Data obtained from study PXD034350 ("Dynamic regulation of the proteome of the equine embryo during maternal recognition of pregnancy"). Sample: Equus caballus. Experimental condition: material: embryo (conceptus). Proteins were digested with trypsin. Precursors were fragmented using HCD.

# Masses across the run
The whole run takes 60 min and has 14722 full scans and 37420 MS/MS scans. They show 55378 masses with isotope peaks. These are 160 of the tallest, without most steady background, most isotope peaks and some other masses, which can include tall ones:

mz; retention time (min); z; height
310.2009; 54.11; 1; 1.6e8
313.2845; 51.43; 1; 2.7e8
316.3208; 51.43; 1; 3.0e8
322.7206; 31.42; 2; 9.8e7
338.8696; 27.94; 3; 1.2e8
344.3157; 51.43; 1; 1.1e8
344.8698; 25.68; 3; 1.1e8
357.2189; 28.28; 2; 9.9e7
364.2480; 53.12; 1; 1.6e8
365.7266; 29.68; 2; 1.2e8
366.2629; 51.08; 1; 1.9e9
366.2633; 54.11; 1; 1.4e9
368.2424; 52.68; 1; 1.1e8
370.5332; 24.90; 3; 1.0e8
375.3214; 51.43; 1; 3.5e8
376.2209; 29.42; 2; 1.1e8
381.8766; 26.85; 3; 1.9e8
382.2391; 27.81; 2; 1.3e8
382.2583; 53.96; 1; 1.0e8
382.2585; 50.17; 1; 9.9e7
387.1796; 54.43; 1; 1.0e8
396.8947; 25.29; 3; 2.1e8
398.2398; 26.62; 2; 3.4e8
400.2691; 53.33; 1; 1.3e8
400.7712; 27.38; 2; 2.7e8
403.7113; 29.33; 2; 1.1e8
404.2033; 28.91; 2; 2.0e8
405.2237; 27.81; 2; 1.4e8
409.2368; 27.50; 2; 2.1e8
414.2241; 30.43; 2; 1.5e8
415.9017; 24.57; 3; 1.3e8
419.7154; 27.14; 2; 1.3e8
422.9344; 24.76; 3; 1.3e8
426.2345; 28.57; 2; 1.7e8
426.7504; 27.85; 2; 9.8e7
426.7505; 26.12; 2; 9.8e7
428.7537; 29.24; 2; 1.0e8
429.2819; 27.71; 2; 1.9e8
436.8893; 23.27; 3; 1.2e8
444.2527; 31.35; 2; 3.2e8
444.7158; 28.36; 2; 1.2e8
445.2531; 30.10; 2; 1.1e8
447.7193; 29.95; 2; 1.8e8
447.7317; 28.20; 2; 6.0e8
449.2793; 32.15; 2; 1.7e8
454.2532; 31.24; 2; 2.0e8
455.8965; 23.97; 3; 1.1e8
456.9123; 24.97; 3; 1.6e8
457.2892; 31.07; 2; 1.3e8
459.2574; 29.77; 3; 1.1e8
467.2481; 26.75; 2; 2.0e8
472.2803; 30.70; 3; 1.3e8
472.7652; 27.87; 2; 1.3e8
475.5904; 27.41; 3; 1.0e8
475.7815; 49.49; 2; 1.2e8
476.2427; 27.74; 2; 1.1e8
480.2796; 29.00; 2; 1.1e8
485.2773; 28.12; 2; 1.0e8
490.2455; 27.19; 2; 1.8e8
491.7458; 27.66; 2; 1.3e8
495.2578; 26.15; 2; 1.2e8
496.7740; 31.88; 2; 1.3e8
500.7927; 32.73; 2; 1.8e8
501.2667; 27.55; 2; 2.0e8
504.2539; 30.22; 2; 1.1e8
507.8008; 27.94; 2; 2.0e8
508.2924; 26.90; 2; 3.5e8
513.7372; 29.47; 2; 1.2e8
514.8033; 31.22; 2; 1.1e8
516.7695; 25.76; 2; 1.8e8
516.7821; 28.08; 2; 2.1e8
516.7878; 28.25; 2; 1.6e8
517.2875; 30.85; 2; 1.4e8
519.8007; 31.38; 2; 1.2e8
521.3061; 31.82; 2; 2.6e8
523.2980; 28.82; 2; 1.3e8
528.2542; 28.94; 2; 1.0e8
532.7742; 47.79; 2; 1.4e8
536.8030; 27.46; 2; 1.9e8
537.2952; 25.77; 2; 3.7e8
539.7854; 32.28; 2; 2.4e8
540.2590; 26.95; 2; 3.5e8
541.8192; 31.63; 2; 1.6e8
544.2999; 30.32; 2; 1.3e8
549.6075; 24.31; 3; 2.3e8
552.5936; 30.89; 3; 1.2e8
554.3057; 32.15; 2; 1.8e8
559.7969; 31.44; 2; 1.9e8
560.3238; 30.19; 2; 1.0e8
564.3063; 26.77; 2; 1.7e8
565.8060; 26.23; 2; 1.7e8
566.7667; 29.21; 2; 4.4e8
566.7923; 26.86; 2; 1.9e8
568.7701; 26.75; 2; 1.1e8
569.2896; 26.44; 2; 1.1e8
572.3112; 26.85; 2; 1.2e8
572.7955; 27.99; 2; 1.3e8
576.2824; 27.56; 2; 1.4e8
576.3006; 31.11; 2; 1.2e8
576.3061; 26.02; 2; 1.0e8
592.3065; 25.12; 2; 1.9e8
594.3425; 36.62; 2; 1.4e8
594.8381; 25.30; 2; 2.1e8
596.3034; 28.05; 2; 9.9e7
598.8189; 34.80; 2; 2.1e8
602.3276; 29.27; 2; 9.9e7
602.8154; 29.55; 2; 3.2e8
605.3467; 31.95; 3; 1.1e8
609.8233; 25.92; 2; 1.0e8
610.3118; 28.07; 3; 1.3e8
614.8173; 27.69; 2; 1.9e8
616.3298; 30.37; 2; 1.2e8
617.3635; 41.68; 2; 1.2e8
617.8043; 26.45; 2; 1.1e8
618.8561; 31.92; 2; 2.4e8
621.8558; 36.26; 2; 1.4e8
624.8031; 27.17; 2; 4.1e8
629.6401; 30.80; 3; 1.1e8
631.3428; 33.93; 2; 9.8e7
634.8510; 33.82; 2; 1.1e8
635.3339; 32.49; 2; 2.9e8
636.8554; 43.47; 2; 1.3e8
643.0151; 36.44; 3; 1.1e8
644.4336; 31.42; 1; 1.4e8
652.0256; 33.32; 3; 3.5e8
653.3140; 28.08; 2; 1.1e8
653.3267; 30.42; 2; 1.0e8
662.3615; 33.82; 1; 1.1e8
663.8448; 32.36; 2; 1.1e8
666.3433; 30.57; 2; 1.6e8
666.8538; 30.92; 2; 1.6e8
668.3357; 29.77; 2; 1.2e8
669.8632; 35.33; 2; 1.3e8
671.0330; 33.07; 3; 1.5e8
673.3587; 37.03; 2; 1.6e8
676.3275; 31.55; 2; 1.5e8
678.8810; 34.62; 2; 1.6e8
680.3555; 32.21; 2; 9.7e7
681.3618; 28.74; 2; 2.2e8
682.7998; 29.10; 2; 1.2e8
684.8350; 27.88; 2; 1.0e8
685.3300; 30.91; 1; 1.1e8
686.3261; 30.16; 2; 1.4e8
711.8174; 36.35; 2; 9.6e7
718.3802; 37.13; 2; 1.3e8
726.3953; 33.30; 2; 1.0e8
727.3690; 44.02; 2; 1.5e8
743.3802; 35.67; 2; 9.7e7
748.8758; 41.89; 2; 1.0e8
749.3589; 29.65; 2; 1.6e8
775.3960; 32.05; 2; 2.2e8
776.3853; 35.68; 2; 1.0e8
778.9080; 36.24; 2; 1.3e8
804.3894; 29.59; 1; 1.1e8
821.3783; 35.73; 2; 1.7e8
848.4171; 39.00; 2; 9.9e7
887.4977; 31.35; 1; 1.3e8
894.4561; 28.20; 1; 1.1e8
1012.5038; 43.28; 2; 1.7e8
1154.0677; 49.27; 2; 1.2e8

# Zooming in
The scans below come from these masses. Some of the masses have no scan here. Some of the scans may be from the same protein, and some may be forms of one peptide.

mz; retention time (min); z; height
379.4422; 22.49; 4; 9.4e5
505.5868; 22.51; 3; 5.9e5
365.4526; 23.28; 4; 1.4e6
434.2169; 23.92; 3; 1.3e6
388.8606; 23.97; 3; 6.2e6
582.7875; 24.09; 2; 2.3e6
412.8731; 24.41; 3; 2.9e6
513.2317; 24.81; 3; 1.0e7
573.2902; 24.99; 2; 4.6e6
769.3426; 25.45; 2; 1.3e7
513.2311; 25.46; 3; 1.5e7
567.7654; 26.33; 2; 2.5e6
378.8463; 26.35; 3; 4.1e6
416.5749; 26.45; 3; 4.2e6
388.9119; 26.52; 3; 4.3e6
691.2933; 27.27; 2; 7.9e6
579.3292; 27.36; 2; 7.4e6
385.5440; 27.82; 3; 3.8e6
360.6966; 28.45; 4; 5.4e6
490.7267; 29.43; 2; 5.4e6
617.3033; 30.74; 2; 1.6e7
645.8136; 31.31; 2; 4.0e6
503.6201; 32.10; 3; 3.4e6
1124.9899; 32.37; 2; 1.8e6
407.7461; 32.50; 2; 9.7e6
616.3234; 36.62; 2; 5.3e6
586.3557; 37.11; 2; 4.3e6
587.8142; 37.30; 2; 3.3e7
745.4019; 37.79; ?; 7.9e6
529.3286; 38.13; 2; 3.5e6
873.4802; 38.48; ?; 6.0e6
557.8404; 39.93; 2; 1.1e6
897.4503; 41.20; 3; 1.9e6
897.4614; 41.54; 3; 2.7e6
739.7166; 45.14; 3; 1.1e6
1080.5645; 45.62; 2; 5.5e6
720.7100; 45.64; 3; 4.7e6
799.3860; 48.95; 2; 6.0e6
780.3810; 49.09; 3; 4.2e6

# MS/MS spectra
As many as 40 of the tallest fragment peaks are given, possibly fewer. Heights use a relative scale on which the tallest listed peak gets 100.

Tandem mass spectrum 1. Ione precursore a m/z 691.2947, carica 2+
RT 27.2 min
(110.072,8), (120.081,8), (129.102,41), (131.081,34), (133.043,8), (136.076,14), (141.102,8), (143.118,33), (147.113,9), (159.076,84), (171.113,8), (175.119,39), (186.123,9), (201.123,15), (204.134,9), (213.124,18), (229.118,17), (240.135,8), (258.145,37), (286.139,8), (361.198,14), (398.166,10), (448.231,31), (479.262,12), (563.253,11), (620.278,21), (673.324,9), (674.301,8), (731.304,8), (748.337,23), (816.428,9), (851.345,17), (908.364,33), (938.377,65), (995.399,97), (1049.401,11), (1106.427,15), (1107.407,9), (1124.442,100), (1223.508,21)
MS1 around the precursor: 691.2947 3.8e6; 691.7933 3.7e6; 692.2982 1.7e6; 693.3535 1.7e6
Ranked matches:
1. SAVESC(+57.02)QD(+57.02)SWR	0.75
2. none of these	0.25
Source protein: 6-phosphogluconate dehydrogenase, decarboxylating (PGD, A0A9L0TPP8), if the peptide is right
Peak identities: 175.119 y1 | 361.198 y2 | 448.231 y3 | 620.278 y4 | 748.337 y5 | 908.364 y6 | 995.399 y7 | 1124.442 y8 | 1223.508 y9 | 159.076 b2 | 258.145 b3 | 731.304 y5-NH3 | 1106.427 y8-H2O | 1107.407 y8-NH3 | 240.135 b3-H2O | 131.081 a2 | 143.118 internal AV-CO | 171.113 internal AV | 201.123 internal VE-CO | 229.118 internal VE | 133.043 Imm-C(cam)

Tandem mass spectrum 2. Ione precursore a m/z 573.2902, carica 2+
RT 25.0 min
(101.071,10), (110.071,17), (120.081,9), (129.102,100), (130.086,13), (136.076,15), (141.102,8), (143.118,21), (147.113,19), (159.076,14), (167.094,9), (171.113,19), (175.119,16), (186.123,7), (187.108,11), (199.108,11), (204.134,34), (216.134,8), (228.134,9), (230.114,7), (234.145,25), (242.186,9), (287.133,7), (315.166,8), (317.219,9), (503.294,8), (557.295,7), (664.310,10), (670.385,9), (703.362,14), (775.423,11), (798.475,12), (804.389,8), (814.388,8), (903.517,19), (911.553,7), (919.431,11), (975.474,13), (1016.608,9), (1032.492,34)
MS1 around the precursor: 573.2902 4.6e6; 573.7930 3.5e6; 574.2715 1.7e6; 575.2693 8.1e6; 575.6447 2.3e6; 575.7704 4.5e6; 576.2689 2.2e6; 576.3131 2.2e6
Ranked matches:
1. LGGSQEE(+57.02)QIK	0.35
2. LGGSQE(+57.02)EQIK	0.20
3. LGGSQEEQIK(+57.02)	0.10
4. none of these	0.35
Localization is not certain.
Source protein: Transaldolase (TALDO1, F7BA40), if the peptide is right
Peak identities (first sequence): 147.113 y1 | 703.362 y5 | 975.474 y8 | 1032.492 y9 | 171.113 b2 | 228.134 b3 | 315.166 b4 | 129.102 y1-H2O | 130.086 y1-NH3 | 242.186 y2-H2O | 557.295 y4-NH3 | 814.388 y6-NH3 | 143.118 a2 | 101.071 Imm-Q

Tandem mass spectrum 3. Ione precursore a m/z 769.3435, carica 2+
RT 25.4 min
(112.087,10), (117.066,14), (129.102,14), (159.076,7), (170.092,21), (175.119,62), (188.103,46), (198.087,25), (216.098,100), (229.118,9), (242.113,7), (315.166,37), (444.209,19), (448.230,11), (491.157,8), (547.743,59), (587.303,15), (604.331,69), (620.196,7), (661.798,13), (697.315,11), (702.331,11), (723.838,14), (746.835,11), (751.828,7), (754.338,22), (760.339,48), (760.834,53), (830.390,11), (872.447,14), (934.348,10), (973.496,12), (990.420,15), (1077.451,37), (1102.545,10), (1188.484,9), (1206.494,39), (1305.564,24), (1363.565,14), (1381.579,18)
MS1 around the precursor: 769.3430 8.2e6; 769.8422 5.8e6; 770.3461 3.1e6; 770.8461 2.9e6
Ranked matches:
1. (+57.02)-SAVESC(+57.02)QDSWRR	0.90
Source protein: 6-phosphogluconate dehydrogenase, decarboxylating (PGD, A0A9L0TPP8)
Peak identities: 175.119 y1 | 604.331 y4 | 547.743 y8 2+ | 661.798 y10 2+ | 697.315 y11 2+ | 216.098 b2 | 315.166 b3 | 444.209 b4 | 934.348 b8 | 1363.565 b11 | 587.303 y4-NH3 | 702.331 y5-NH3 | 830.390 y6-NH3 | 990.420 y7-NH3 | 1077.451 y8-NH3 | 1206.494 y9-NH3 | 1305.564 y10-NH3 | 198.087 b2-H2O | 117.066 a1 | 188.103 a2 | 760.339 precursor-H2O 2+ | 760.834 precursor-NH3 2+ | 229.118 internal VE | 491.157 internal SC(+57.02)QD | 112.087 Imm-R-NH3

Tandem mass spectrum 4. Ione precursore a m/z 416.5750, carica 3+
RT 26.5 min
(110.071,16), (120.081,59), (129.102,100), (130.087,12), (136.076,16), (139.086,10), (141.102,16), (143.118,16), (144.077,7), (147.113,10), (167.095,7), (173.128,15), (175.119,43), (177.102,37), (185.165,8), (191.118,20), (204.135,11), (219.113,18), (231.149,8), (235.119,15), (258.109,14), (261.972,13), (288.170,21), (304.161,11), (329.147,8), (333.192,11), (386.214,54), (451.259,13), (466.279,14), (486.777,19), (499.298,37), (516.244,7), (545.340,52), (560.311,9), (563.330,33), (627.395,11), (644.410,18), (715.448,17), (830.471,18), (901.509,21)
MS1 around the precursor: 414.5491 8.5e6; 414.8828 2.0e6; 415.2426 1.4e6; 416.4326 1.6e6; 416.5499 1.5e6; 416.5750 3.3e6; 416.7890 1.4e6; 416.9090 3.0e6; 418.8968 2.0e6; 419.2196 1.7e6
Ranked matches:
1. KFAADAVKLER	0.99
Source protein: Transaldolase (TALDO1, F7BA40)
Peak identities: 175.119 y1 | 304.161 y2 | 545.340 y4 | 644.410 y5 | 715.448 y6 | 830.471 y7 | 901.509 y8 | 451.259 y8 2+ | 486.777 y9 2+ | 560.311 y10 2+ | 516.244 b5-NH3 | 258.109 internal AAD | 329.147 internal AADA | 120.081 Imm-F

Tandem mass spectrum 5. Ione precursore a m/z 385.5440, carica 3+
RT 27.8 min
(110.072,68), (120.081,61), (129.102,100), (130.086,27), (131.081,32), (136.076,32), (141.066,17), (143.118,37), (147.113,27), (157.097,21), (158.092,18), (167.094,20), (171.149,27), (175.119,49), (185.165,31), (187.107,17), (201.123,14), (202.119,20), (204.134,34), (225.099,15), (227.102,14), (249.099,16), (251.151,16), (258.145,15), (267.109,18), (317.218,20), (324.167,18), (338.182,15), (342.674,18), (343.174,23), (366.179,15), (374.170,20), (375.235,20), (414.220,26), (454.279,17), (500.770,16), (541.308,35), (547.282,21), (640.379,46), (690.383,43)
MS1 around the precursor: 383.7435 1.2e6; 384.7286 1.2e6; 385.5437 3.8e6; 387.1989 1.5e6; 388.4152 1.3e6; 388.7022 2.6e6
Ranked matches:
1. VVEHPE(+57.02)FLK	0.45
2. VVEHPEFLK(+57.02)	0.05
3. none of these	0.50
Localization is not certain.
Source protein: Gelsolin (GSN, Q28372), if the peptide is right
Peak identities (first sequence): 147.113 y1 | 204.134 y3 2+ | 690.383 y5 | 414.220 y6 2+ | 129.102 y1-H2O | 130.086 y1-NH3 | 171.149 a2 | 366.179 internal VEH | 110.072 Imm-H | 120.081 Imm-F

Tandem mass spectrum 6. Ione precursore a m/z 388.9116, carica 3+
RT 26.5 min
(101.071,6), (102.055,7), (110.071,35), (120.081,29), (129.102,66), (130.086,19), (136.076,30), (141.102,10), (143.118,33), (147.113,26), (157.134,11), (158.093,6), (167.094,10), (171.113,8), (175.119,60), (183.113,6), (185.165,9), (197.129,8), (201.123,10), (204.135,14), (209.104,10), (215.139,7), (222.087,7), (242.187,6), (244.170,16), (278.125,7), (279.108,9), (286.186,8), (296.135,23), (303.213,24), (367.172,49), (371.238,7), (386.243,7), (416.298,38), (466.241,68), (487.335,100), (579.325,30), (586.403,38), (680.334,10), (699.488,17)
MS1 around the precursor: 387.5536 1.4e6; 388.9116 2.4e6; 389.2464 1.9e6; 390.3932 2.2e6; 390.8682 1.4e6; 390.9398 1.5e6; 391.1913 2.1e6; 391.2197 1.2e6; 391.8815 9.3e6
Ranked matches:
1. (+57.02)-THAVLVALKR	0.65
2. TH(+57.02)AVLVALKR	0.10
3. none of these	0.25
Localization is not certain.
Source protein: Proteasome subunit alpha type (PSMA1, F6WZW6), if the peptide is right
Peak identities (first sequence): 175.119 y1 | 303.213 y2 | 416.298 y3 | 487.335 y4 | 244.170 y4 2+ | 586.403 y5 | 699.488 y6 | 296.135 b2 | 367.172 b3 | 466.241 b4 | 579.325 b5 | 158.093 y1-NH3 | 286.186 y2-NH3 | 278.125 b2-H2O | 143.118 internal AV-CO | 171.113 internal AV | 209.104 internal HA | 242.187 internal LK | 110.071 Imm-H

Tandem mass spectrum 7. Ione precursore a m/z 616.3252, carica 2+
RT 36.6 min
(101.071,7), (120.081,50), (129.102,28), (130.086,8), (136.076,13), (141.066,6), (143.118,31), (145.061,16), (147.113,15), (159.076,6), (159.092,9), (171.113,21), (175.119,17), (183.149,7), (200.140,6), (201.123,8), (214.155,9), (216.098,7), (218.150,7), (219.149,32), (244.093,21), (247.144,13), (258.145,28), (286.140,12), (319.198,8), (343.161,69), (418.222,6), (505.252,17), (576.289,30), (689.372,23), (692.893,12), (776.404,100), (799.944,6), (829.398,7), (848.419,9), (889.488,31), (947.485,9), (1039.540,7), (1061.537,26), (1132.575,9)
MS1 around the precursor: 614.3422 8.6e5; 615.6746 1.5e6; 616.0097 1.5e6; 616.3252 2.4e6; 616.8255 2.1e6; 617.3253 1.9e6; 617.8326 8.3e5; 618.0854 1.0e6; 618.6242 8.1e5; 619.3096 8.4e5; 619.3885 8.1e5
Ranked matches:
1. VAD(+57.02)ISLASWGR	0.90
Source protein: Adenosylhomocysteinase (F6VIG9)
Peak identities: 175.119 y1 | 418.222 y3 | 505.252 y4 | 576.289 y5 | 689.372 y6 | 776.404 y7 | 889.488 y8 | 1061.537 y9 | 1132.575 y10 | 171.113 b2 | 343.161 b3 | 143.118 a2 | 141.066 internal AS-H2O | 159.076 internal AS | 201.123 internal IS | 216.098 internal AD(+57.02)-CO | 244.093 internal AD(+57.02) | 258.145 internal D(+57.02)I-CO | 286.140 internal D(+57.02)I | 159.092 Imm-W

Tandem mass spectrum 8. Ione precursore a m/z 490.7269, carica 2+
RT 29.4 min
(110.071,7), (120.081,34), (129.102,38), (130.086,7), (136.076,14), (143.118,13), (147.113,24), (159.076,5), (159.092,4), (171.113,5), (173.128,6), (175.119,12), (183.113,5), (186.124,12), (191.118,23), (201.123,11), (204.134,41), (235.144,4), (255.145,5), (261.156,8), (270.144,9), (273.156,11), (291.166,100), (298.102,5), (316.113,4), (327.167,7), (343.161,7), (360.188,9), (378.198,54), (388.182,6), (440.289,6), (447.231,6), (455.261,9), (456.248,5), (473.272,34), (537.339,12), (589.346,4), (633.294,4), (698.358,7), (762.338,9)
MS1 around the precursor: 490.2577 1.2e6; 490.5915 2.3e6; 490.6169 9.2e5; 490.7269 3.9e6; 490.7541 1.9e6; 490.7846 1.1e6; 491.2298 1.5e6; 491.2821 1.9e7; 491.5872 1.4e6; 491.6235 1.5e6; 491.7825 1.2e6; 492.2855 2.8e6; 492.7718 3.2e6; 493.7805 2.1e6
Ranked matches:
1. AFEE(+57.02)WNK	0.70
2. none of these	0.30
Source protein: 6-phosphogluconate dehydrogenase, decarboxylating (PGD, A0A9L0TPP8), if the peptide is right
Peak identities: 147.113 y1 | 261.156 y2 | 447.231 y3 | 633.294 y4 | 762.338 y5 | 129.102 y1-H2O | 130.086 y1-NH3 | 191.118 a2 | 120.081 Imm-F | 159.092 Imm-W

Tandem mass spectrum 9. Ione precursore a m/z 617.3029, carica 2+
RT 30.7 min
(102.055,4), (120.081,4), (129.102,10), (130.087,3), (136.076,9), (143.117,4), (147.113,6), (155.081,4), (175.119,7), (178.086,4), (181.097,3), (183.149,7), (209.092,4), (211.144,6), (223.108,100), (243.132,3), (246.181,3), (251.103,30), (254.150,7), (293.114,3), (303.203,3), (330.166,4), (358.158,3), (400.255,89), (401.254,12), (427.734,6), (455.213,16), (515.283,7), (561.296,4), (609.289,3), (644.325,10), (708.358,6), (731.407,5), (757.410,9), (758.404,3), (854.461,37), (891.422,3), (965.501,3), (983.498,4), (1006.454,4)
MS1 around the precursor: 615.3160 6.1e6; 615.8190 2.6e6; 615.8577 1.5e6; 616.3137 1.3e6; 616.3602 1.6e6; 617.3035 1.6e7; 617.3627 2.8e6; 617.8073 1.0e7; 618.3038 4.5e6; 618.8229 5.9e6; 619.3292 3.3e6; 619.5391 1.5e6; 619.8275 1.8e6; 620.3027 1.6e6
Ranked matches:
1. SYEPLEDPGVK	0.99
Source protein: Transaldolase (TALDO1, F7BA40)
Peak identities: 147.113 y1 | 246.181 y2 | 303.203 y3 | 400.255 y4 | 515.283 y5 | 644.325 y6 | 757.410 y7 | 854.461 y8 | 427.734 y8 2+ | 983.498 y9 | 251.103 b2 | 129.102 y1-H2O | 130.087 y1-NH3 | 965.501 y9-H2O | 223.108 a2 | 155.081 internal PG | 183.149 internal PL-CO | 211.144 internal PL | 243.132 internal LE | 254.150 internal PGV | 293.114 internal YE | 358.158 internal LED | 455.213 internal PLED | 609.289 internal PLEDPG | 102.055 Imm-E | 136.076 Imm-Y

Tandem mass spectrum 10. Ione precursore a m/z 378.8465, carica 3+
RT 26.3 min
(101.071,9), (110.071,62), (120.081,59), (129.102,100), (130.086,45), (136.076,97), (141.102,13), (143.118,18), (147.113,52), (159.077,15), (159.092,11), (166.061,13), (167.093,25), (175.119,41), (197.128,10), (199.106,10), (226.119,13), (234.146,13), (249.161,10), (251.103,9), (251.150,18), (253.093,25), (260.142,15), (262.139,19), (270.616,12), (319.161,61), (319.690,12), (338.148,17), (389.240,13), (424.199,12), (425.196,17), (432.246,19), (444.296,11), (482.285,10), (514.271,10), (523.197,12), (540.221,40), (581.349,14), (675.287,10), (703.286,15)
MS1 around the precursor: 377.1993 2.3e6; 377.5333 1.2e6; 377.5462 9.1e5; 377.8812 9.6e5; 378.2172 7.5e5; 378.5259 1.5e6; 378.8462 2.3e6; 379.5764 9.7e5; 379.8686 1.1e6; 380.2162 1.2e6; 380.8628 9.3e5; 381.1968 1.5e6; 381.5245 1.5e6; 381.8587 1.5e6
Ranked matches:
1. (+43.01)-MLHDYIGDK	0.85
2. none of these	0.15
Source protein: Aminopeptidase (NPEPPS, A0A5F5PJE0)
Peak identities: 147.113 y1 | 262.139 y2 | 319.161 y3 | 432.246 y4 | 424.199 y7 2+ | 425.196 b3 | 540.221 b4 | 270.616 b4 2+ | 703.286 b5 | 129.102 y1-H2O | 130.086 y1-NH3 | 260.142 a2 | 675.287 a5 | 251.150 internal LH | 253.093 internal HD | 110.071 Imm-H | 136.076 Imm-Y

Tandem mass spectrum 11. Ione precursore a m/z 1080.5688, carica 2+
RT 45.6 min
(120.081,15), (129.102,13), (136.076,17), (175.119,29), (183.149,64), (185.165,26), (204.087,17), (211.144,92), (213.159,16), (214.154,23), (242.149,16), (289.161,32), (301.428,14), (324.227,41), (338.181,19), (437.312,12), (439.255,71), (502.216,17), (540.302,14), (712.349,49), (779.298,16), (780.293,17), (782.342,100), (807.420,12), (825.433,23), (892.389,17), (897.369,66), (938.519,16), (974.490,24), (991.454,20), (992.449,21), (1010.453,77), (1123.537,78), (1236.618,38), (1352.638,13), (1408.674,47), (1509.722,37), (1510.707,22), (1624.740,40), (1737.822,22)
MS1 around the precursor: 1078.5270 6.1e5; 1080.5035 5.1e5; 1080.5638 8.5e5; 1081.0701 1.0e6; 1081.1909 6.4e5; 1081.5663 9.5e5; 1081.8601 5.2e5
Ranked matches:
1. LVPLLDTGDIIIDGGNSEYR	0.90
Source protein: 6-phosphogluconate dehydrogenase, decarboxylating (PGD, A0A9L0TPP8)
Peak identities: 175.119 y1 | 338.181 y2 | 782.342 y7 | 897.369 y8 | 1010.453 y9 | 1123.537 y10 | 1236.618 y11 | 1408.674 y13 | 1509.722 y14 | 1624.740 y15 | 1737.822 y16 | 974.490 y18 2+ | 213.159 b2 | 992.449 y9-H2O | 185.165 a2 | 183.149 internal PL-CO | 211.144 internal PL | 324.227 internal PLL | 439.255 internal PLLD | 540.302 internal PLLDT | 136.076 Imm-Y

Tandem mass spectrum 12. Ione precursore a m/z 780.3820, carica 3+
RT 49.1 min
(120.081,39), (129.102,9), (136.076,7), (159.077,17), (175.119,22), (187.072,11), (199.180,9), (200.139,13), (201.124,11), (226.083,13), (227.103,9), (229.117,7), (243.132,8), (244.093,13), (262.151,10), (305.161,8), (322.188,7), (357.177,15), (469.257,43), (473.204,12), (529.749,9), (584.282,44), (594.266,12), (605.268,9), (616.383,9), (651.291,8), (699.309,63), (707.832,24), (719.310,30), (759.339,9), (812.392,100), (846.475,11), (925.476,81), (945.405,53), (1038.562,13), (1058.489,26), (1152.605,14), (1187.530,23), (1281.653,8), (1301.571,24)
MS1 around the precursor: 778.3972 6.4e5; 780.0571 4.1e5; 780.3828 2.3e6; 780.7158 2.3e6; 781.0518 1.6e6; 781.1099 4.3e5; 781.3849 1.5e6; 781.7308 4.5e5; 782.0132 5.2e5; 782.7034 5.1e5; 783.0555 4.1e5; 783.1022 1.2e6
Ranked matches:
1. DAFDRNPELENLLLDDFFR	0.99
Source protein: 6-phosphogluconate dehydrogenase, decarboxylating (PGD, A0A9L0TPP8)
Peak identities: 175.119 y1 | 322.188 y2 | 469.257 y3 | 584.282 y4 | 699.309 y5 | 812.392 y6 | 925.476 y7 | 1038.562 y8 | 1152.605 y9 | 1281.653 y10 | 187.072 b2 | 605.268 b5 | 719.310 b6 | 945.405 b8 | 473.204 b8 2+ | 1058.489 b9 | 529.749 b9 2+ | 1187.530 b10 | 594.266 b10 2+ | 1301.571 b11 | 651.291 b11 2+ | 707.832 b12 2+ | 305.161 y2-NH3 | 159.077 a2 | 201.124 internal LD-CO | 226.083 internal EN-H2O | 227.103 internal PE | 229.117 internal LD | 243.132 internal EL | 244.093 internal EN | 357.177 internal LEN | 120.081 Imm-F

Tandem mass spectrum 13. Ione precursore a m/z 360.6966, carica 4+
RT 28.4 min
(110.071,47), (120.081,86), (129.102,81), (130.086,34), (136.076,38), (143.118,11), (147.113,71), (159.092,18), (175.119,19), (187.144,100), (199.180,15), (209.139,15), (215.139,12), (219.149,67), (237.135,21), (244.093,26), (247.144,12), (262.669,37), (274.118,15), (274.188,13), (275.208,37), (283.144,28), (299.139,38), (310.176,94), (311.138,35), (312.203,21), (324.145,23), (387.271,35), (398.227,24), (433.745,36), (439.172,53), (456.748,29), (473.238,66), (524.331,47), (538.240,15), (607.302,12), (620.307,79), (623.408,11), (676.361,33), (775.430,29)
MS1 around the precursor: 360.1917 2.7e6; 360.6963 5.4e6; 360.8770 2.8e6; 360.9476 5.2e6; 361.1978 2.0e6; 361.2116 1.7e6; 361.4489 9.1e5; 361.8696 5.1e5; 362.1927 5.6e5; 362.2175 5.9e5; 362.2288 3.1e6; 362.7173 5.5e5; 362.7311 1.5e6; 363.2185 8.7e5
Ranked matches:
1. ILDWHVANTDKK	0.99
Source protein: Transaldolase (TALDO1, F7BA40)
Peak identities: 147.113 y1 | 275.208 y2 | 676.361 y6 | 775.430 y7 | 456.748 y8 2+ | 607.302 y10 2+ | 129.102 y1-H2O | 130.086 y1-NH3 | 199.180 a2 | 439.172 internal DWH | 538.240 internal DWHV | 110.071 Imm-H | 159.092 Imm-W

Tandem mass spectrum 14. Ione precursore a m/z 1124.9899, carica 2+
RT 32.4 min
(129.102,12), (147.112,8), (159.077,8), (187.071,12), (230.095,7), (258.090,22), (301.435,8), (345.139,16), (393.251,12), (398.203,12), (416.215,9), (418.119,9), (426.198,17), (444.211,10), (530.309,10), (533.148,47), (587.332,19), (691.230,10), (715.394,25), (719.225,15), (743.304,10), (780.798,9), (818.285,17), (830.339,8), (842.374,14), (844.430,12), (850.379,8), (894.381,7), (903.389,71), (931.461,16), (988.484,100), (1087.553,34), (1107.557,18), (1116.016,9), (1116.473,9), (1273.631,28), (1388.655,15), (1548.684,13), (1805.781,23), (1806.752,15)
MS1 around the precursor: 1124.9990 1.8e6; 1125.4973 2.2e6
Ranked matches:
1. VGTGEPC(+57.02)C(+57.02)DWVGSEGAGHFVK	0.99
Source protein: 6-phosphogluconate dehydrogenase, decarboxylating (PGD, A0A9L0TPP8)
Peak identities: 147.112 y1 | 393.251 y3 | 530.309 y4 | 587.332 y5 | 715.394 y7 | 844.430 y8 | 931.461 y9 | 988.484 y10 | 1087.553 y11 | 1273.631 y12 | 1388.655 y13 | 1548.684 y14 | 1805.781 y16 | 903.389 y16 2+ | 444.211 b5 | 894.381 y16-H2O 2+ | 426.198 b5-H2O | 129.102 a2 | 416.215 a5 | 1116.473 precursor-NH3 2+ | 159.077 internal GT | 187.071 internal GE | 230.095 internal PC(+57.02)-CO | 258.090 internal PC(+57.02) | 345.139 internal GTGE | 418.119 internal PC(+57.02)C(+57.02) | 533.148 internal PC(+57.02)C(+57.02)D | 719.225 internal PC(+57.02)C(+57.02)DW

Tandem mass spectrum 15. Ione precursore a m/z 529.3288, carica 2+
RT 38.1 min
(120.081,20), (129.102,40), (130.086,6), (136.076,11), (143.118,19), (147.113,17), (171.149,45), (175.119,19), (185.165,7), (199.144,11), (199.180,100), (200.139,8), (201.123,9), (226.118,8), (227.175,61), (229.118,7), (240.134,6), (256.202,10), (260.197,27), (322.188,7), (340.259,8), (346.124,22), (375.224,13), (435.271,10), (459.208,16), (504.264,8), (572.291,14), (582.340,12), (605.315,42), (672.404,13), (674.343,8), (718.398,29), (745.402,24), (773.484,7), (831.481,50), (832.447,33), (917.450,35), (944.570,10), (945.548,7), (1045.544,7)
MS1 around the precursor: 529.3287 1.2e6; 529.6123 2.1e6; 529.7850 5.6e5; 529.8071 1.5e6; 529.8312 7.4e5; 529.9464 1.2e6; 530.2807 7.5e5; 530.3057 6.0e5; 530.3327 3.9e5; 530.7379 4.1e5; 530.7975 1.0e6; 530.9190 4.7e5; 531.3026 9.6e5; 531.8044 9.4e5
Ranked matches:
1. ILLITEDLK	0.99
Source protein: Peptidyl-prolyl cis-trans isomerase D (PPID, F7DFM9)
Peak identities: 147.113 y1 | 260.197 y2 | 375.224 y3 | 504.264 y4 | 605.315 y5 | 718.398 y6 | 831.481 y7 | 944.570 y8 | 227.175 b2 | 340.259 b3 | 129.102 y1-H2O | 130.086 y1-NH3 | 199.180 a2 | 201.123 internal DL-CO | 229.118 internal DL | 346.124 internal TED | 459.208 internal ITED

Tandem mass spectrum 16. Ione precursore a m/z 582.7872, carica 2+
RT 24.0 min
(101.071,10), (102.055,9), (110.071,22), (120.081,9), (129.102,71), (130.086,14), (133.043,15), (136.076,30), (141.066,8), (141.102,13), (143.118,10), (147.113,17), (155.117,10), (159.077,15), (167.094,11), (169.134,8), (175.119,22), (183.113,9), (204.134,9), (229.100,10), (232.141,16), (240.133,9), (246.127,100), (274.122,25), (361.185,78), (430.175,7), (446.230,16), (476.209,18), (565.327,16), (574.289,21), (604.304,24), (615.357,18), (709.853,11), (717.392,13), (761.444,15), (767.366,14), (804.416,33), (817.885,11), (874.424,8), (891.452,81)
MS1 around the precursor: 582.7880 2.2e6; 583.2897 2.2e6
Ranked matches:
1. C(+57.02)LSSLKDE(+57.02)R	0.70
2. none of these	0.30
Source protein: 6-phosphogluconate dehydrogenase, decarboxylating (PGD, A0A9L0TPP8), if the peptide is right
Peak identities: 175.119 y1 | 361.185 y2 | 476.209 y3 | 604.304 y4 | 717.392 y5 | 804.416 y6 | 891.452 y7 | 446.230 y7 2+ | 274.122 b2 | 874.424 y7-NH3 | 430.175 b4-H2O | 133.043 a1 | 246.127 a2

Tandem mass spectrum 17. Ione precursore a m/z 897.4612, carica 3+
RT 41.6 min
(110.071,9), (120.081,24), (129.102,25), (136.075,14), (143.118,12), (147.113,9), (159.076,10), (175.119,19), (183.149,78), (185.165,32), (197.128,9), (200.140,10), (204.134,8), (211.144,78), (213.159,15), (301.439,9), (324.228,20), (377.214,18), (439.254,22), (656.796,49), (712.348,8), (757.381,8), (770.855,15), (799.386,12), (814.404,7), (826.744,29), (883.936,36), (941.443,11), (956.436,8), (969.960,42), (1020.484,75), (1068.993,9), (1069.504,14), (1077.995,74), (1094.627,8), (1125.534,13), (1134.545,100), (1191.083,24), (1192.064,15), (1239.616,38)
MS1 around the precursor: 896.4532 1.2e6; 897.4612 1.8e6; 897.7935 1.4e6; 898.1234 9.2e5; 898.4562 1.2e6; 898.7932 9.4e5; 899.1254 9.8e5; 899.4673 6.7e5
Ranked matches:
1. LVPLLDTGDIIIDGGNSEYRD(+57.02)TTR	0.35
2. LVPLLDTGDIIIDGGNSE(+57.02)YRDTTR	0.35
3. none of these	0.30
Localization is not certain.
Source protein: 6-phosphogluconate dehydrogenase, decarboxylating (PGD, A0A9L0TPP8), if the peptide is right
Peak identities (first sequence): 175.119 y1 | 377.214 y3 | 656.796 y11 2+ | 770.855 y13 2+ | 883.936 y15 2+ | 941.443 y16 2+ | 969.960 y17 2+ | 1020.484 y18 2+ | 1077.995 y19 2+ | 1134.545 y20 2+ | 1191.083 y21 2+ | 1239.616 y22 2+ | 826.744 y22 3+ | 213.159 b2 | 1068.993 y19-H2O 2+ | 1125.534 y20-H2O 2+ | 185.165 a2 | 159.076 internal TG | 183.149 internal PL-CO | 197.128 internal VP | 211.144 internal PL | 324.228 internal PLL | 439.254 internal PLLD | 136.075 Imm-Y

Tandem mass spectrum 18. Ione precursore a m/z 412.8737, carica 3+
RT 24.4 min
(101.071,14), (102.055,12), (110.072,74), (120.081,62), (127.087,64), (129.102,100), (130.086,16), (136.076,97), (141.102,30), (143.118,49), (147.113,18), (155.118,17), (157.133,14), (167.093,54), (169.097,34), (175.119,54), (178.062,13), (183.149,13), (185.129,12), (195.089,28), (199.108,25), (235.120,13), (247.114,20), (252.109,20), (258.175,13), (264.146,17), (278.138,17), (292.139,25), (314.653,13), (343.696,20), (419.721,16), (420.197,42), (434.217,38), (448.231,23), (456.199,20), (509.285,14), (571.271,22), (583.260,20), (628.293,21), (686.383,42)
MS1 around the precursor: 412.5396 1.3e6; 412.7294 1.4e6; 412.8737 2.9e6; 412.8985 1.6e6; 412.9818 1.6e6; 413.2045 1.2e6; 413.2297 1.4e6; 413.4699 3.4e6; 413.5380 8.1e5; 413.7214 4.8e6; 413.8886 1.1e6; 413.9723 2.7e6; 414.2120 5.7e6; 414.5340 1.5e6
Ranked matches:
1. GHFGPIH(+57.02)C(+57.02)VR	0.70
2. none of these	0.30
Source protein: Serine-threonine kinase receptor-associated protein (STRAP, F6T5Q6), if the peptide is right
Peak identities: 175.119 y1 | 434.217 y3 | 628.293 y4 | 314.653 y4 2+ | 419.721 y6 2+ | 448.231 y7 2+ | 195.089 b2 | 167.093 a2 | 110.072 Imm-H | 120.081 Imm-F

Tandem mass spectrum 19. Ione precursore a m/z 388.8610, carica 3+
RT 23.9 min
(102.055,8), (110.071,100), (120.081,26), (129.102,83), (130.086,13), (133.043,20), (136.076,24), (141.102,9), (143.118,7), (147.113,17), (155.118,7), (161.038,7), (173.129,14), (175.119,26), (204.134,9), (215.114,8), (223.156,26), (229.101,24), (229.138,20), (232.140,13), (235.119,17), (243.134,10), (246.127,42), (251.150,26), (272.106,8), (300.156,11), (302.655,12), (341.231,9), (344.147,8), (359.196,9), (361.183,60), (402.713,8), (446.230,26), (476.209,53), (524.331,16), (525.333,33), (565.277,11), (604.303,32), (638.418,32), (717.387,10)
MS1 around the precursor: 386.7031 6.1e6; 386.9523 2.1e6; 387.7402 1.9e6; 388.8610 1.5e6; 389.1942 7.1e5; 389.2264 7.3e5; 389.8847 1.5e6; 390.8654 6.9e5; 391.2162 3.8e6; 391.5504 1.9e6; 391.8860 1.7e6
Ranked matches:
1. C(+57.02)LSSLKDE(+57.02)R	0.60
2. none of these	0.40
Source protein: 6-phosphogluconate dehydrogenase, decarboxylating (PGD, A0A9L0TPP8), if the peptide is right
Peak identities: 175.119 y1 | 361.183 y2 | 476.209 y3 | 604.303 y4 | 302.655 y4 2+ | 717.387 y5 | 359.196 y5 2+ | 402.713 y6 2+ | 446.230 y7 2+ | 133.043 a1 | 246.127 a2

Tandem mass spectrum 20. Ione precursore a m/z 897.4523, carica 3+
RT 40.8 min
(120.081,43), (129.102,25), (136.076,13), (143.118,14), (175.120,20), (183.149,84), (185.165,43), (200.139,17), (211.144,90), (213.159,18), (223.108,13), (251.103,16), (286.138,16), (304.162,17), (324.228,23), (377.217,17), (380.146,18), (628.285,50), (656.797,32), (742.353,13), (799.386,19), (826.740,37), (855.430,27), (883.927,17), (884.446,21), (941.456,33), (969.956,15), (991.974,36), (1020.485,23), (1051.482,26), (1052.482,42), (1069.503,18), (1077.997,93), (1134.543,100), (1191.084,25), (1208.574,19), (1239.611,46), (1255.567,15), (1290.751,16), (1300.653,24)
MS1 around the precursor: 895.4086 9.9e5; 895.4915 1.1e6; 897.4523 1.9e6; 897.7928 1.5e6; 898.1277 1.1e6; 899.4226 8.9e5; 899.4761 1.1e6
Ranked matches:
1. LVPLLDTGD(+57.02)IIIDGGNSEYRDTTR	0.25
2. LVPLLD(+57.02)TGDIIIDGGNSEYRDTTR	0.10
3. none of these	0.65
Localization is not certain.
Source protein: 6-phosphogluconate dehydrogenase, decarboxylating (PGD, A0A9L0TPP8), if the peptide is right
Peak identities (first sequence): 175.120 y1 | 377.217 y3 | 1255.567 y11 | 628.285 y11 2+ | 742.353 y13 2+ | 855.430 y15 2+ | 941.456 y16 2+ | 969.956 y17 2+ | 1020.485 y18 2+ | 1077.997 y19 2+ | 1134.543 y20 2+ | 1191.084 y21 2+ | 1239.611 y22 2+ | 826.740 y22 3+ | 213.159 b2 | 1069.503 y19-NH3 2+ | 185.165 a2 | 183.149 internal PL-CO | 211.144 internal PL | 286.138 internal D(+57.02)I | 324.228 internal PLL | 380.146 internal SEY | 136.076 Imm-Y

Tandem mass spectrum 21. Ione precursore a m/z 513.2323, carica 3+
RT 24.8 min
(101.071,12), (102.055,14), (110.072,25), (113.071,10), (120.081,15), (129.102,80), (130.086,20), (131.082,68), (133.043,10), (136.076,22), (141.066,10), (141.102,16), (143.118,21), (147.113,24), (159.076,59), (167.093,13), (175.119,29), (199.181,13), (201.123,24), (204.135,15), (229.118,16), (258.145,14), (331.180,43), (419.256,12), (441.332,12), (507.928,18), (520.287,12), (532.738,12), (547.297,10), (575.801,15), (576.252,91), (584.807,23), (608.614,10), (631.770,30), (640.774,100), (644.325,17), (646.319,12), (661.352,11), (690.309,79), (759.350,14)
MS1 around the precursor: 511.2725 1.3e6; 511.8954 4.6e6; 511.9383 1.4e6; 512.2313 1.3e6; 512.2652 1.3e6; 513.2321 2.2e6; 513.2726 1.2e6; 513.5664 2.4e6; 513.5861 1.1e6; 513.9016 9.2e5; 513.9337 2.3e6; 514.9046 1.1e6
Ranked matches: unidentified

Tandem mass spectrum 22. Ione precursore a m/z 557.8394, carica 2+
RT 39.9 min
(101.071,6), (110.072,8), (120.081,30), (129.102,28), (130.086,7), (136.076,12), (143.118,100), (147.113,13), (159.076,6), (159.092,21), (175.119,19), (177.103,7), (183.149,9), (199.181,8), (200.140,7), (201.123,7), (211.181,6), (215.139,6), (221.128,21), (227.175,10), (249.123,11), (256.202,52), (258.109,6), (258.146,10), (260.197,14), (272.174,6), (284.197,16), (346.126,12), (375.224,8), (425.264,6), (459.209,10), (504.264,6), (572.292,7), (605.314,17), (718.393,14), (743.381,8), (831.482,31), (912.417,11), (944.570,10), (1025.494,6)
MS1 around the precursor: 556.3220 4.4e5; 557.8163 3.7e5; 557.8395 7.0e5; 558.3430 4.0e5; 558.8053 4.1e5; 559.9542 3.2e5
Compared with scan 15, the neutral mass is about 57.02 Da heavier. Shared peaks include scan 15's y1, y2, y3, y4, y5, y6, y7 and y8. Moved by the same mass: scan 15's b2 to 284.197.
Ranked matches:
1. (+57.02)-ILLITEDLK	0.85
2. none of these	0.15
Source protein: Peptidyl-prolyl cis-trans isomerase D (PPID, F7DFM9)
Peak identities: 147.113 y1 | 260.197 y2 | 375.224 y3 | 504.264 y4 | 605.314 y5 | 718.393 y6 | 831.482 y7 | 944.570 y8 | 284.197 b2 | 129.102 y1-H2O | 130.086 y1-NH3 | 143.118 a1 | 256.202 a2 | 199.181 internal LL-CO | 215.139 internal IT | 227.175 internal LL | 346.126 internal TED | 459.209 internal ITED

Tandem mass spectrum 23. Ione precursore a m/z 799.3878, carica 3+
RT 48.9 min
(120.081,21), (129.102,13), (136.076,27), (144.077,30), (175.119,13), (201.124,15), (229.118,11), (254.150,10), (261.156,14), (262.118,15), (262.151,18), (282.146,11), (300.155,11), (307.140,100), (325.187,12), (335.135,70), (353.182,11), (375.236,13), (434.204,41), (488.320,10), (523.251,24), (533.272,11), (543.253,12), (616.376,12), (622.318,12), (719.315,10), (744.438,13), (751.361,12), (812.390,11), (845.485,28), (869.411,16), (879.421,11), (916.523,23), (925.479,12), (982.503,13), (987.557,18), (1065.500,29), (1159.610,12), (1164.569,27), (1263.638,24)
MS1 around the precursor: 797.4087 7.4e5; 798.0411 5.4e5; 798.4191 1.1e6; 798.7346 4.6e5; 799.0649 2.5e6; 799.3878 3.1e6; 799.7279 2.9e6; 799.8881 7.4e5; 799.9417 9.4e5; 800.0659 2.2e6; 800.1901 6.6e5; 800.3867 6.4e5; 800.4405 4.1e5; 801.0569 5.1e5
Ranked matches:
1. DAFDRNPE(+57.02)LENLLLDDFFR	0.15
2. DAFDRNPELE(+57.02)NLLLDDFFR	0.05
3. DAFDRNPELENLLLD(+57.02)DFFR	0.05
4. DAFDRNPELENLLLDD(+57.02)FFR	0.05
5. none of these	0.70
Localization is not certain.
Source protein: 6-phosphogluconate dehydrogenase, decarboxylating (PGD, A0A9L0TPP8), if the peptide is right
Peak identities (first sequence): 175.119 y1 | 812.390 y6 | 925.479 y7 | 719.315 b6 | 1263.638 y10-H2O | 120.081 Imm-F

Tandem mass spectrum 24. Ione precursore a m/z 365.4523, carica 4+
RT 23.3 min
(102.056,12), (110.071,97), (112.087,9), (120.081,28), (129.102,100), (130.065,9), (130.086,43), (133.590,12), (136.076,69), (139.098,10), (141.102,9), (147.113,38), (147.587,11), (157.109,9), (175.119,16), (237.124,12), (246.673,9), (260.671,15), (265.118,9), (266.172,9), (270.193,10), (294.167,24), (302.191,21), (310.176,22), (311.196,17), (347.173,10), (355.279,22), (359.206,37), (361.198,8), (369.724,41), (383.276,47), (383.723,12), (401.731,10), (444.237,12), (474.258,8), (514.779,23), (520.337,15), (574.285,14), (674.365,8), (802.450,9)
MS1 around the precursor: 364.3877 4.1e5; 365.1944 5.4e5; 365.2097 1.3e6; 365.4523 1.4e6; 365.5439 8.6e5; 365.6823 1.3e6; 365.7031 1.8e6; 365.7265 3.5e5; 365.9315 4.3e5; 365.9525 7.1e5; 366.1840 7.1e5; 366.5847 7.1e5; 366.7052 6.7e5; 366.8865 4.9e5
Ranked matches:
1. (+43.01)-MKKPEAIRWEK	0.35
2. none of these	0.65
Source protein: Protein SGT1 homolog (SUGT1, L7MR83), if the peptide is right
Peak identities: 147.113 y1 | 802.450 y6 | 401.731 y6 2+ | 514.779 y8 2+ | 129.102 y1-H2O | 130.086 y1-NH3 | 361.198 precursor-NH3 4+ | 102.056 Imm-E | 112.087 Imm-R-NH3

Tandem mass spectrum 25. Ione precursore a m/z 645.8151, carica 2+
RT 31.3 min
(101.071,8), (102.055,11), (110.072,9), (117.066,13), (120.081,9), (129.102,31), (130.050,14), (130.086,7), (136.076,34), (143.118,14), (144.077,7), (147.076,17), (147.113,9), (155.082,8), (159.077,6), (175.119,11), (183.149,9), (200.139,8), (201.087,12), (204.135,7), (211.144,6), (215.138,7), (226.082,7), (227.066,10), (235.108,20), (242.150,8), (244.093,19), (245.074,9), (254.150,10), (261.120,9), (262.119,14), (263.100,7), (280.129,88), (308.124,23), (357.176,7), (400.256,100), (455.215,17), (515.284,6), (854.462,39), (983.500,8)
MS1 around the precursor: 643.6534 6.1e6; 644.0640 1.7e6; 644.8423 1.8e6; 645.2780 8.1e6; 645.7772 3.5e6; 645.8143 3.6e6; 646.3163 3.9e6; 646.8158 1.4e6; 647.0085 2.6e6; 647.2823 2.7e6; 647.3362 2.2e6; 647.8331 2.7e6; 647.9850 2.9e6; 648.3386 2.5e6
Compared with scan 9, this peptide measures about 57.02 Da heavier. Shared peaks include scan 9's y1, y4, y5, y8 and y9. Shifted by that mass: that scan's b2 to 308.124.
Ranked matches:
1. (+57.02)-SYEPLEDPGVK	0.65
2. none of these	0.35
Source protein: Transaldolase (TALDO1, F7BA40), if the peptide is right
Peak identities: 147.113 y1 | 400.256 y4 | 515.284 y5 | 854.462 y8 | 983.500 y9 | 308.124 b2 | 129.102 y1-H2O | 130.086 y1-NH3 | 117.066 a1 | 280.129 a2 | 155.082 internal PG | 183.149 internal PL-CO | 211.144 internal PL | 254.150 internal PGV | 455.215 internal PLED | 102.055 Imm-E | 136.076 Imm-Y

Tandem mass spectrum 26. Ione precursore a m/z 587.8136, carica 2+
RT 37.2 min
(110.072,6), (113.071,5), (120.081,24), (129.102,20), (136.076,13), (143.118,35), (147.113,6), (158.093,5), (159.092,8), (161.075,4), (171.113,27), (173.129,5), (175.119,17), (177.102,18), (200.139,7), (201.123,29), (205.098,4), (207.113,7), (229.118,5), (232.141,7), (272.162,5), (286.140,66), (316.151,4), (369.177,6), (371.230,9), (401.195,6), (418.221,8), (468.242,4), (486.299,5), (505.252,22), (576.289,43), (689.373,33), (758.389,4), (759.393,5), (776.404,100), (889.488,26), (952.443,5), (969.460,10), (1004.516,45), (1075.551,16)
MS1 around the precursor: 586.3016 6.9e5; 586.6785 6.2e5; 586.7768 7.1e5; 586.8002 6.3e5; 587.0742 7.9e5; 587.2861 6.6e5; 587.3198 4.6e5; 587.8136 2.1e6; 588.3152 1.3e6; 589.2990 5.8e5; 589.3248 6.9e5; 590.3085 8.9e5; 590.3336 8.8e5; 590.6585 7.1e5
Relative to scan 7, this peptide measures about 57.02 Da lighter. The peaks in common include scan 7's b2, y1, y3, y4, y5, y6, y7 and y8. Shifted by that mass: scan 7's b3 to 286.140, y9 to 1004.516, y10 to 1075.551.
Ranked matches:
1. VADISLASWGR	0.99
Source protein: Adenosylhomocysteinase (F6VIG9)
Peak identities: 175.119 y1 | 232.141 y2 | 418.221 y3 | 505.252 y4 | 576.289 y5 | 689.373 y6 | 776.404 y7 | 889.488 y8 | 1004.516 y9 | 1075.551 y10 | 171.113 b2 | 286.140 b3 | 158.093 y1-NH3 | 401.195 y3-NH3 | 758.389 y7-H2O | 468.242 b5-H2O | 143.118 a2 | 173.129 internal IS-CO | 201.123 internal IS | 229.118 internal DI | 272.162 internal SLA | 316.151 internal DIS | 159.092 Imm-W

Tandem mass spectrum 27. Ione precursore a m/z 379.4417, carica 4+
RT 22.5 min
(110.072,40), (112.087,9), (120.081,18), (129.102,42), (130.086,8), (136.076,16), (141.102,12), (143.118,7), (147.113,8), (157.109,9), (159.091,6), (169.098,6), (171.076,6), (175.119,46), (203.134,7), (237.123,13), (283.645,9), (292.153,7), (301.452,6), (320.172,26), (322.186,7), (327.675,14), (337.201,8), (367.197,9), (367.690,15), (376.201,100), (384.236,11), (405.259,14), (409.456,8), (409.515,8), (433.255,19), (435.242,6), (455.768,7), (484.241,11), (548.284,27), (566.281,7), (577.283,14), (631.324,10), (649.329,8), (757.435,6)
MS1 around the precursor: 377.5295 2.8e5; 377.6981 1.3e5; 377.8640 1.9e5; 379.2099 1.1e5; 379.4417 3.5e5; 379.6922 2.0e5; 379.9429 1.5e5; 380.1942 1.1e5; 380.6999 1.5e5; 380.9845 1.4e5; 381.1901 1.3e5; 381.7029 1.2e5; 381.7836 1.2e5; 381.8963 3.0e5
Ranked matches:
1. RYIDTDPAHRDR	0.99
Source protein: Gelsolin (GSN, Q28372)
Peak identities: 175.119 y1 | 292.153 y4 2+ | 327.675 y5 2+ | 376.201 y6 2+ | 484.241 y8 2+ | 320.172 b2 | 433.255 b3 | 548.284 b4 | 649.329 b5 | 157.109 y1-H2O | 566.281 y4-NH3 | 283.645 y4-NH3 2+ | 367.197 y6-H2O 2+ | 367.690 y6-NH3 2+ | 631.324 b5-H2O | 405.259 a3 | 141.102 internal PA-CO | 169.098 internal PA | 577.283 internal PAHRD | 110.072 Imm-H | 112.087 Imm-R-NH3 | 136.076 Imm-Y

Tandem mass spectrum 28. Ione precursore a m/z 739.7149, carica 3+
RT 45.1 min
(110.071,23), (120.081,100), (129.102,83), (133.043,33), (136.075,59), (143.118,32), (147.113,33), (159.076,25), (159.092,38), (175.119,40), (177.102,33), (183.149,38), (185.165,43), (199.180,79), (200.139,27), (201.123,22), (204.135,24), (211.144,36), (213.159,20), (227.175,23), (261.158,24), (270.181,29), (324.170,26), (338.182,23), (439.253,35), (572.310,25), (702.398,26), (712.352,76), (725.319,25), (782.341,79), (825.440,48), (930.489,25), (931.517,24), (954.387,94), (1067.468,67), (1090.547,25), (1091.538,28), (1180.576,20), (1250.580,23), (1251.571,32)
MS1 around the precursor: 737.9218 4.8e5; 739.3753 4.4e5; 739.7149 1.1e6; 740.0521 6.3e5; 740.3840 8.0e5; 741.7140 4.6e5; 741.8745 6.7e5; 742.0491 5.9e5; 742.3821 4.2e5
Ranked matches:
1. LVPLLDTGDIIID(+57.02)GGNSEYR	0.35
2. none of these	0.65
Source protein: 6-phosphogluconate dehydrogenase, decarboxylating (PGD, A0A9L0TPP8), if the peptide is right
Peak identities: 175.119 y1 | 338.182 y2 | 725.319 y6 | 782.341 y7 | 954.387 y8 | 1067.468 y9 | 213.159 b2 | 185.165 a2 | 439.253 internal PLLD | 136.075 Imm-Y

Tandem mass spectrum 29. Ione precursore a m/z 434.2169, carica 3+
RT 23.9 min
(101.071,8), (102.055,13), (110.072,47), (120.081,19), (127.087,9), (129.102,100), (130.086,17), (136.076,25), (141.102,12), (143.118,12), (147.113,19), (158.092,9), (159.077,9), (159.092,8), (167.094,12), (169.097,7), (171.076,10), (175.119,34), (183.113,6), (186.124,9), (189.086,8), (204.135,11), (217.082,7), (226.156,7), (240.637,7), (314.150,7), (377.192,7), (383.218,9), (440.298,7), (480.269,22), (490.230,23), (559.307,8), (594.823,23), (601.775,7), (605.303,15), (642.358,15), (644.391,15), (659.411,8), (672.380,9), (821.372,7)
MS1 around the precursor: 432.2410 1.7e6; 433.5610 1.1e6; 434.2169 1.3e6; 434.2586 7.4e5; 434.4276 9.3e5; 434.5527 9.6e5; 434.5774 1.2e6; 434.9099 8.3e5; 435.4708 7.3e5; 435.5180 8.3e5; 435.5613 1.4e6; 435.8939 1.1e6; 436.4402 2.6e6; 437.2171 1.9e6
Ranked matches:
1. (+57.02)-RYIDTDPAHR	0.30
2. RYID(+57.02)TDPAHR	0.05
3. none of these	0.65
Localization is not certain.
Source protein: Gelsolin (GSN, Q28372), if the peptide is right
Peak identities (first sequence): 175.119 y1 | 383.218 y3 | 480.269 y4 | 240.637 y4 2+ | 377.192 b2 | 605.303 b4 | 821.372 b6 | 158.092 y1-NH3 | 110.072 Imm-H | 136.076 Imm-Y

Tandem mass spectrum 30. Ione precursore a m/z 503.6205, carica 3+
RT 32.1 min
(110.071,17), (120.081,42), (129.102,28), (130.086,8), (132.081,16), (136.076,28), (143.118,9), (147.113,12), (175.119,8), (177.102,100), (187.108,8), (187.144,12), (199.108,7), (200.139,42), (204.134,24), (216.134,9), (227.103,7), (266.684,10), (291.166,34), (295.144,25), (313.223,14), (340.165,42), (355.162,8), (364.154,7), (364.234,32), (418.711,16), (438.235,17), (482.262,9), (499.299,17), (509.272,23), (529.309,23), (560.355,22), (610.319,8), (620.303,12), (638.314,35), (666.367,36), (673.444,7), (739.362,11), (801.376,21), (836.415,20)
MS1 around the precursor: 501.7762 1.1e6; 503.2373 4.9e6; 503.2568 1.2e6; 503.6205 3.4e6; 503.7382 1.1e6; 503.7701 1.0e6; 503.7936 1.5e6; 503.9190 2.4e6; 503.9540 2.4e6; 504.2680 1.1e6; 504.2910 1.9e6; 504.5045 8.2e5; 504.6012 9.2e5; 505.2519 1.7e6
Ranked matches:
1. LLHPVIPEQSTFK	0.99
Source protein: Protein SGT1 homolog (SUGT1, L7MR83)
Peak identities: 147.113 y1 | 482.262 y4 | 610.319 y5 | 739.362 y6 | 836.415 y7 | 418.711 y7 2+ | 364.234 b3 | 560.355 b5 | 673.444 b6 | 129.102 y1-H2O | 130.086 y1-NH3 | 355.162 internal PEQ | 110.071 Imm-H | 120.081 Imm-F

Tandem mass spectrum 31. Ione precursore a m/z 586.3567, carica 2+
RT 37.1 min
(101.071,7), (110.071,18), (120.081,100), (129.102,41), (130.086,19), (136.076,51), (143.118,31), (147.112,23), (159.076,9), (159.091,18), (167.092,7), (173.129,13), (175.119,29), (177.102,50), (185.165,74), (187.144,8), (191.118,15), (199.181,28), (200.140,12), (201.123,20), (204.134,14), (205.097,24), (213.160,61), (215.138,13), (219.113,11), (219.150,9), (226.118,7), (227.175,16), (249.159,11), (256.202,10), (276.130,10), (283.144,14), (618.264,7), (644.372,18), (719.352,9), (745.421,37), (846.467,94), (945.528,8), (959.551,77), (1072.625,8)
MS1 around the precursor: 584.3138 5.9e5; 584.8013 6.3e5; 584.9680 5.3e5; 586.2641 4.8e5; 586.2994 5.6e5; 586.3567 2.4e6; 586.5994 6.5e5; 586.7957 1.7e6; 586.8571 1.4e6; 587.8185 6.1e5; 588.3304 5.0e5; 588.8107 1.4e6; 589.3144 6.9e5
Ranked matches:
1. VLITTD(+57.02)LLAR	0.70
2. none of these	0.30
Source protein: RNA helicase (EIF4A1, F6XTN1), if the peptide is right
Peak identities: 175.119 y1 | 644.372 y5 | 745.421 y6 | 846.467 y7 | 959.551 y8 | 213.160 b2 | 185.165 a2

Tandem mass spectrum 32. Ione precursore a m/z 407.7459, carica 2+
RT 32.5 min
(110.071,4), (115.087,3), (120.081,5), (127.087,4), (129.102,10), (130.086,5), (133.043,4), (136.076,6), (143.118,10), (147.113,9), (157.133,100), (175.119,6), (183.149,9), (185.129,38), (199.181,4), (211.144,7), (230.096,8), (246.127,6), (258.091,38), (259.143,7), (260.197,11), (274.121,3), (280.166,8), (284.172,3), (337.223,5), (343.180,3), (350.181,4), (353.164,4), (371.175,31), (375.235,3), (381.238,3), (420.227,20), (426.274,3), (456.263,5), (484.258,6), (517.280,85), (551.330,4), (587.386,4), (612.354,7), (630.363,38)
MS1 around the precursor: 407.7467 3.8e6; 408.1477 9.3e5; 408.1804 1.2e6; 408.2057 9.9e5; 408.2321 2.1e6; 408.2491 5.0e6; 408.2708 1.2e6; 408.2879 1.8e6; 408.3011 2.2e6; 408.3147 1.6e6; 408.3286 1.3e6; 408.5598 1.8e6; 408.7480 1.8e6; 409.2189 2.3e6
Ranked matches:
1. AIIPC(+57.02)IK	0.45
2. AILPC(+57.02)IK	0.45
3. none of these	0.10
Mass alone cannot separate the I and L versions.
Source protein: RNA helicase (EIF4A1, F6XTN1)
Peak identities (first sequence): 147.113 y1 | 260.197 y2 | 420.227 y3 | 517.280 y4 | 259.143 y4 2+ | 630.363 y5 | 185.129 b2 | 129.102 y1-H2O | 130.086 y1-NH3 | 157.133 a2 | 183.149 internal IP-CO | 211.144 internal IP | 230.096 internal PC(+57.02)-CO | 246.127 internal C(+57.02)I-CO | 258.091 internal PC(+57.02) | 274.121 internal C(+57.02)I | 371.175 internal IPC(+57.02) | 484.258 internal IIPC(+57.02) | 133.043 Imm-C(cam)

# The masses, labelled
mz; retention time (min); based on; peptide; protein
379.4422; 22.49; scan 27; RYIDTDPAHRDR; GSN
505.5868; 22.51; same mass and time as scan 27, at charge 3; RYIDTDPAHRDR; GSN
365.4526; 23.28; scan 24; (+43.01)-MKKPEAIRWEK (only a guess); SUGT1, if the peptide is right
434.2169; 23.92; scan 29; (+57.02)-RYIDTDPAHR (only a guess); GSN, if the peptide is right
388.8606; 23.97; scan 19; C(+57.02)LSSLKDE(+57.02)R (uncertain); PGD, if the peptide is right
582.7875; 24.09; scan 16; C(+57.02)LSSLKDE(+57.02)R (uncertain); PGD, if the peptide is right
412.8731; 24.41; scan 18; GHFGPIH(+57.02)C(+57.02)VR (uncertain); STRAP, if the peptide is right
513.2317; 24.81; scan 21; unknown; -
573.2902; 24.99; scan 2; LGGSQEE(+57.02)QIK (only a guess); TALDO1, if the peptide is right
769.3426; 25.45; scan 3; (+57.02)-SAVESC(+57.02)QDSWRR; PGD
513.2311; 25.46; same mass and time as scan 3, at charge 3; (+57.02)-SAVESC(+57.02)QDSWRR; PGD
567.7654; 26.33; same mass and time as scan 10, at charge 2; (+43.01)-MLHDYIGDK; NPEPPS
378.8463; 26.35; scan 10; (+43.01)-MLHDYIGDK; NPEPPS
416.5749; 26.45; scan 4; KFAADAVKLER; TALDO1
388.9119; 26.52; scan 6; (+57.02)-THAVLVALKR (uncertain); PSMA1, if the peptide is right
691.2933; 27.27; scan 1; SAVESC(+57.02)QD(+57.02)SWR (uncertain); PGD, if the peptide is right
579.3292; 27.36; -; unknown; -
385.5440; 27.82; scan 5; VVEHPE(+57.02)FLK (only a guess); GSN, if the peptide is right
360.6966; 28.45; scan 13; ILDWHVANTDKK; TALDO1
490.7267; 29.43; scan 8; AFEE(+57.02)WNK (uncertain); PGD, if the peptide is right
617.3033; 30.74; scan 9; SYEPLEDPGVK; TALDO1
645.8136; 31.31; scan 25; (+57.02)-SYEPLEDPGVK (uncertain); TALDO1, if the peptide is right
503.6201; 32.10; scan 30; LLHPVIPEQSTFK; SUGT1
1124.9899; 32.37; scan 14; VGTGEPC(+57.02)C(+57.02)DWVGSEGAGHFVK; PGD
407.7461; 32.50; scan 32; AIIPC(+57.02)IK (I or L uncertain); EIF4A1
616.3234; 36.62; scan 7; VAD(+57.02)ISLASWGR; Adenosylhomocysteinase (F6VIG9)
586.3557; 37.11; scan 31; VLITTD(+57.02)LLAR (uncertain); EIF4A1, if the peptide is right
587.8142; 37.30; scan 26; VADISLASWGR; Adenosylhomocysteinase (F6VIG9)
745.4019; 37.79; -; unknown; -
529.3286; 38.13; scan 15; ILLITEDLK; PPID
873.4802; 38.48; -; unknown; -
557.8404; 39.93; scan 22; (+57.02)-ILLITEDLK; PPID
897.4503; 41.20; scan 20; LVPLLDTGD(+57.02)IIIDGGNSEYRDTTR (only a guess); PGD, if the peptide is right
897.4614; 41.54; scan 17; LVPLLDTGDIIIDGGNSEYRD(+57.02)TTR (only a guess); PGD, if the peptide is right
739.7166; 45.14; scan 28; LVPLLDTGDIIID(+57.02)GGNSEYR (only a guess); PGD, if the peptide is right
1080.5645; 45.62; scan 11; LVPLLDTGDIIIDGGNSEYR; PGD
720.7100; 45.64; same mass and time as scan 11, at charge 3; LVPLLDTGDIIIDGGNSEYR; PGD
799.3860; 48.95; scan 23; DAFDRNPE(+57.02)LENLLLDDFFR (only a guess); PGD, if the peptide is right
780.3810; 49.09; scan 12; DAFDRNPELENLLLDDFFR; PGD

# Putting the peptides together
- Scans 3, 11, 12 and 14: 4 peptides of 6-phosphogluconate dehydrogenase, decarboxylating (PGD, A0A9L0TPP8). These scans cover residues 145-164, 221-241 and 435-465 of its 540 residues. Scans 1, 8, 16, 17, 19, 20, 23 and 28 may belong here too.
- Scans 4, 9 and 13: 3 peptides of Transaldolase (TALDO1, F7BA40). These scans cover residues 165-187 and 286-296 of its 309 residues. Scans 2 and 25 may belong here too.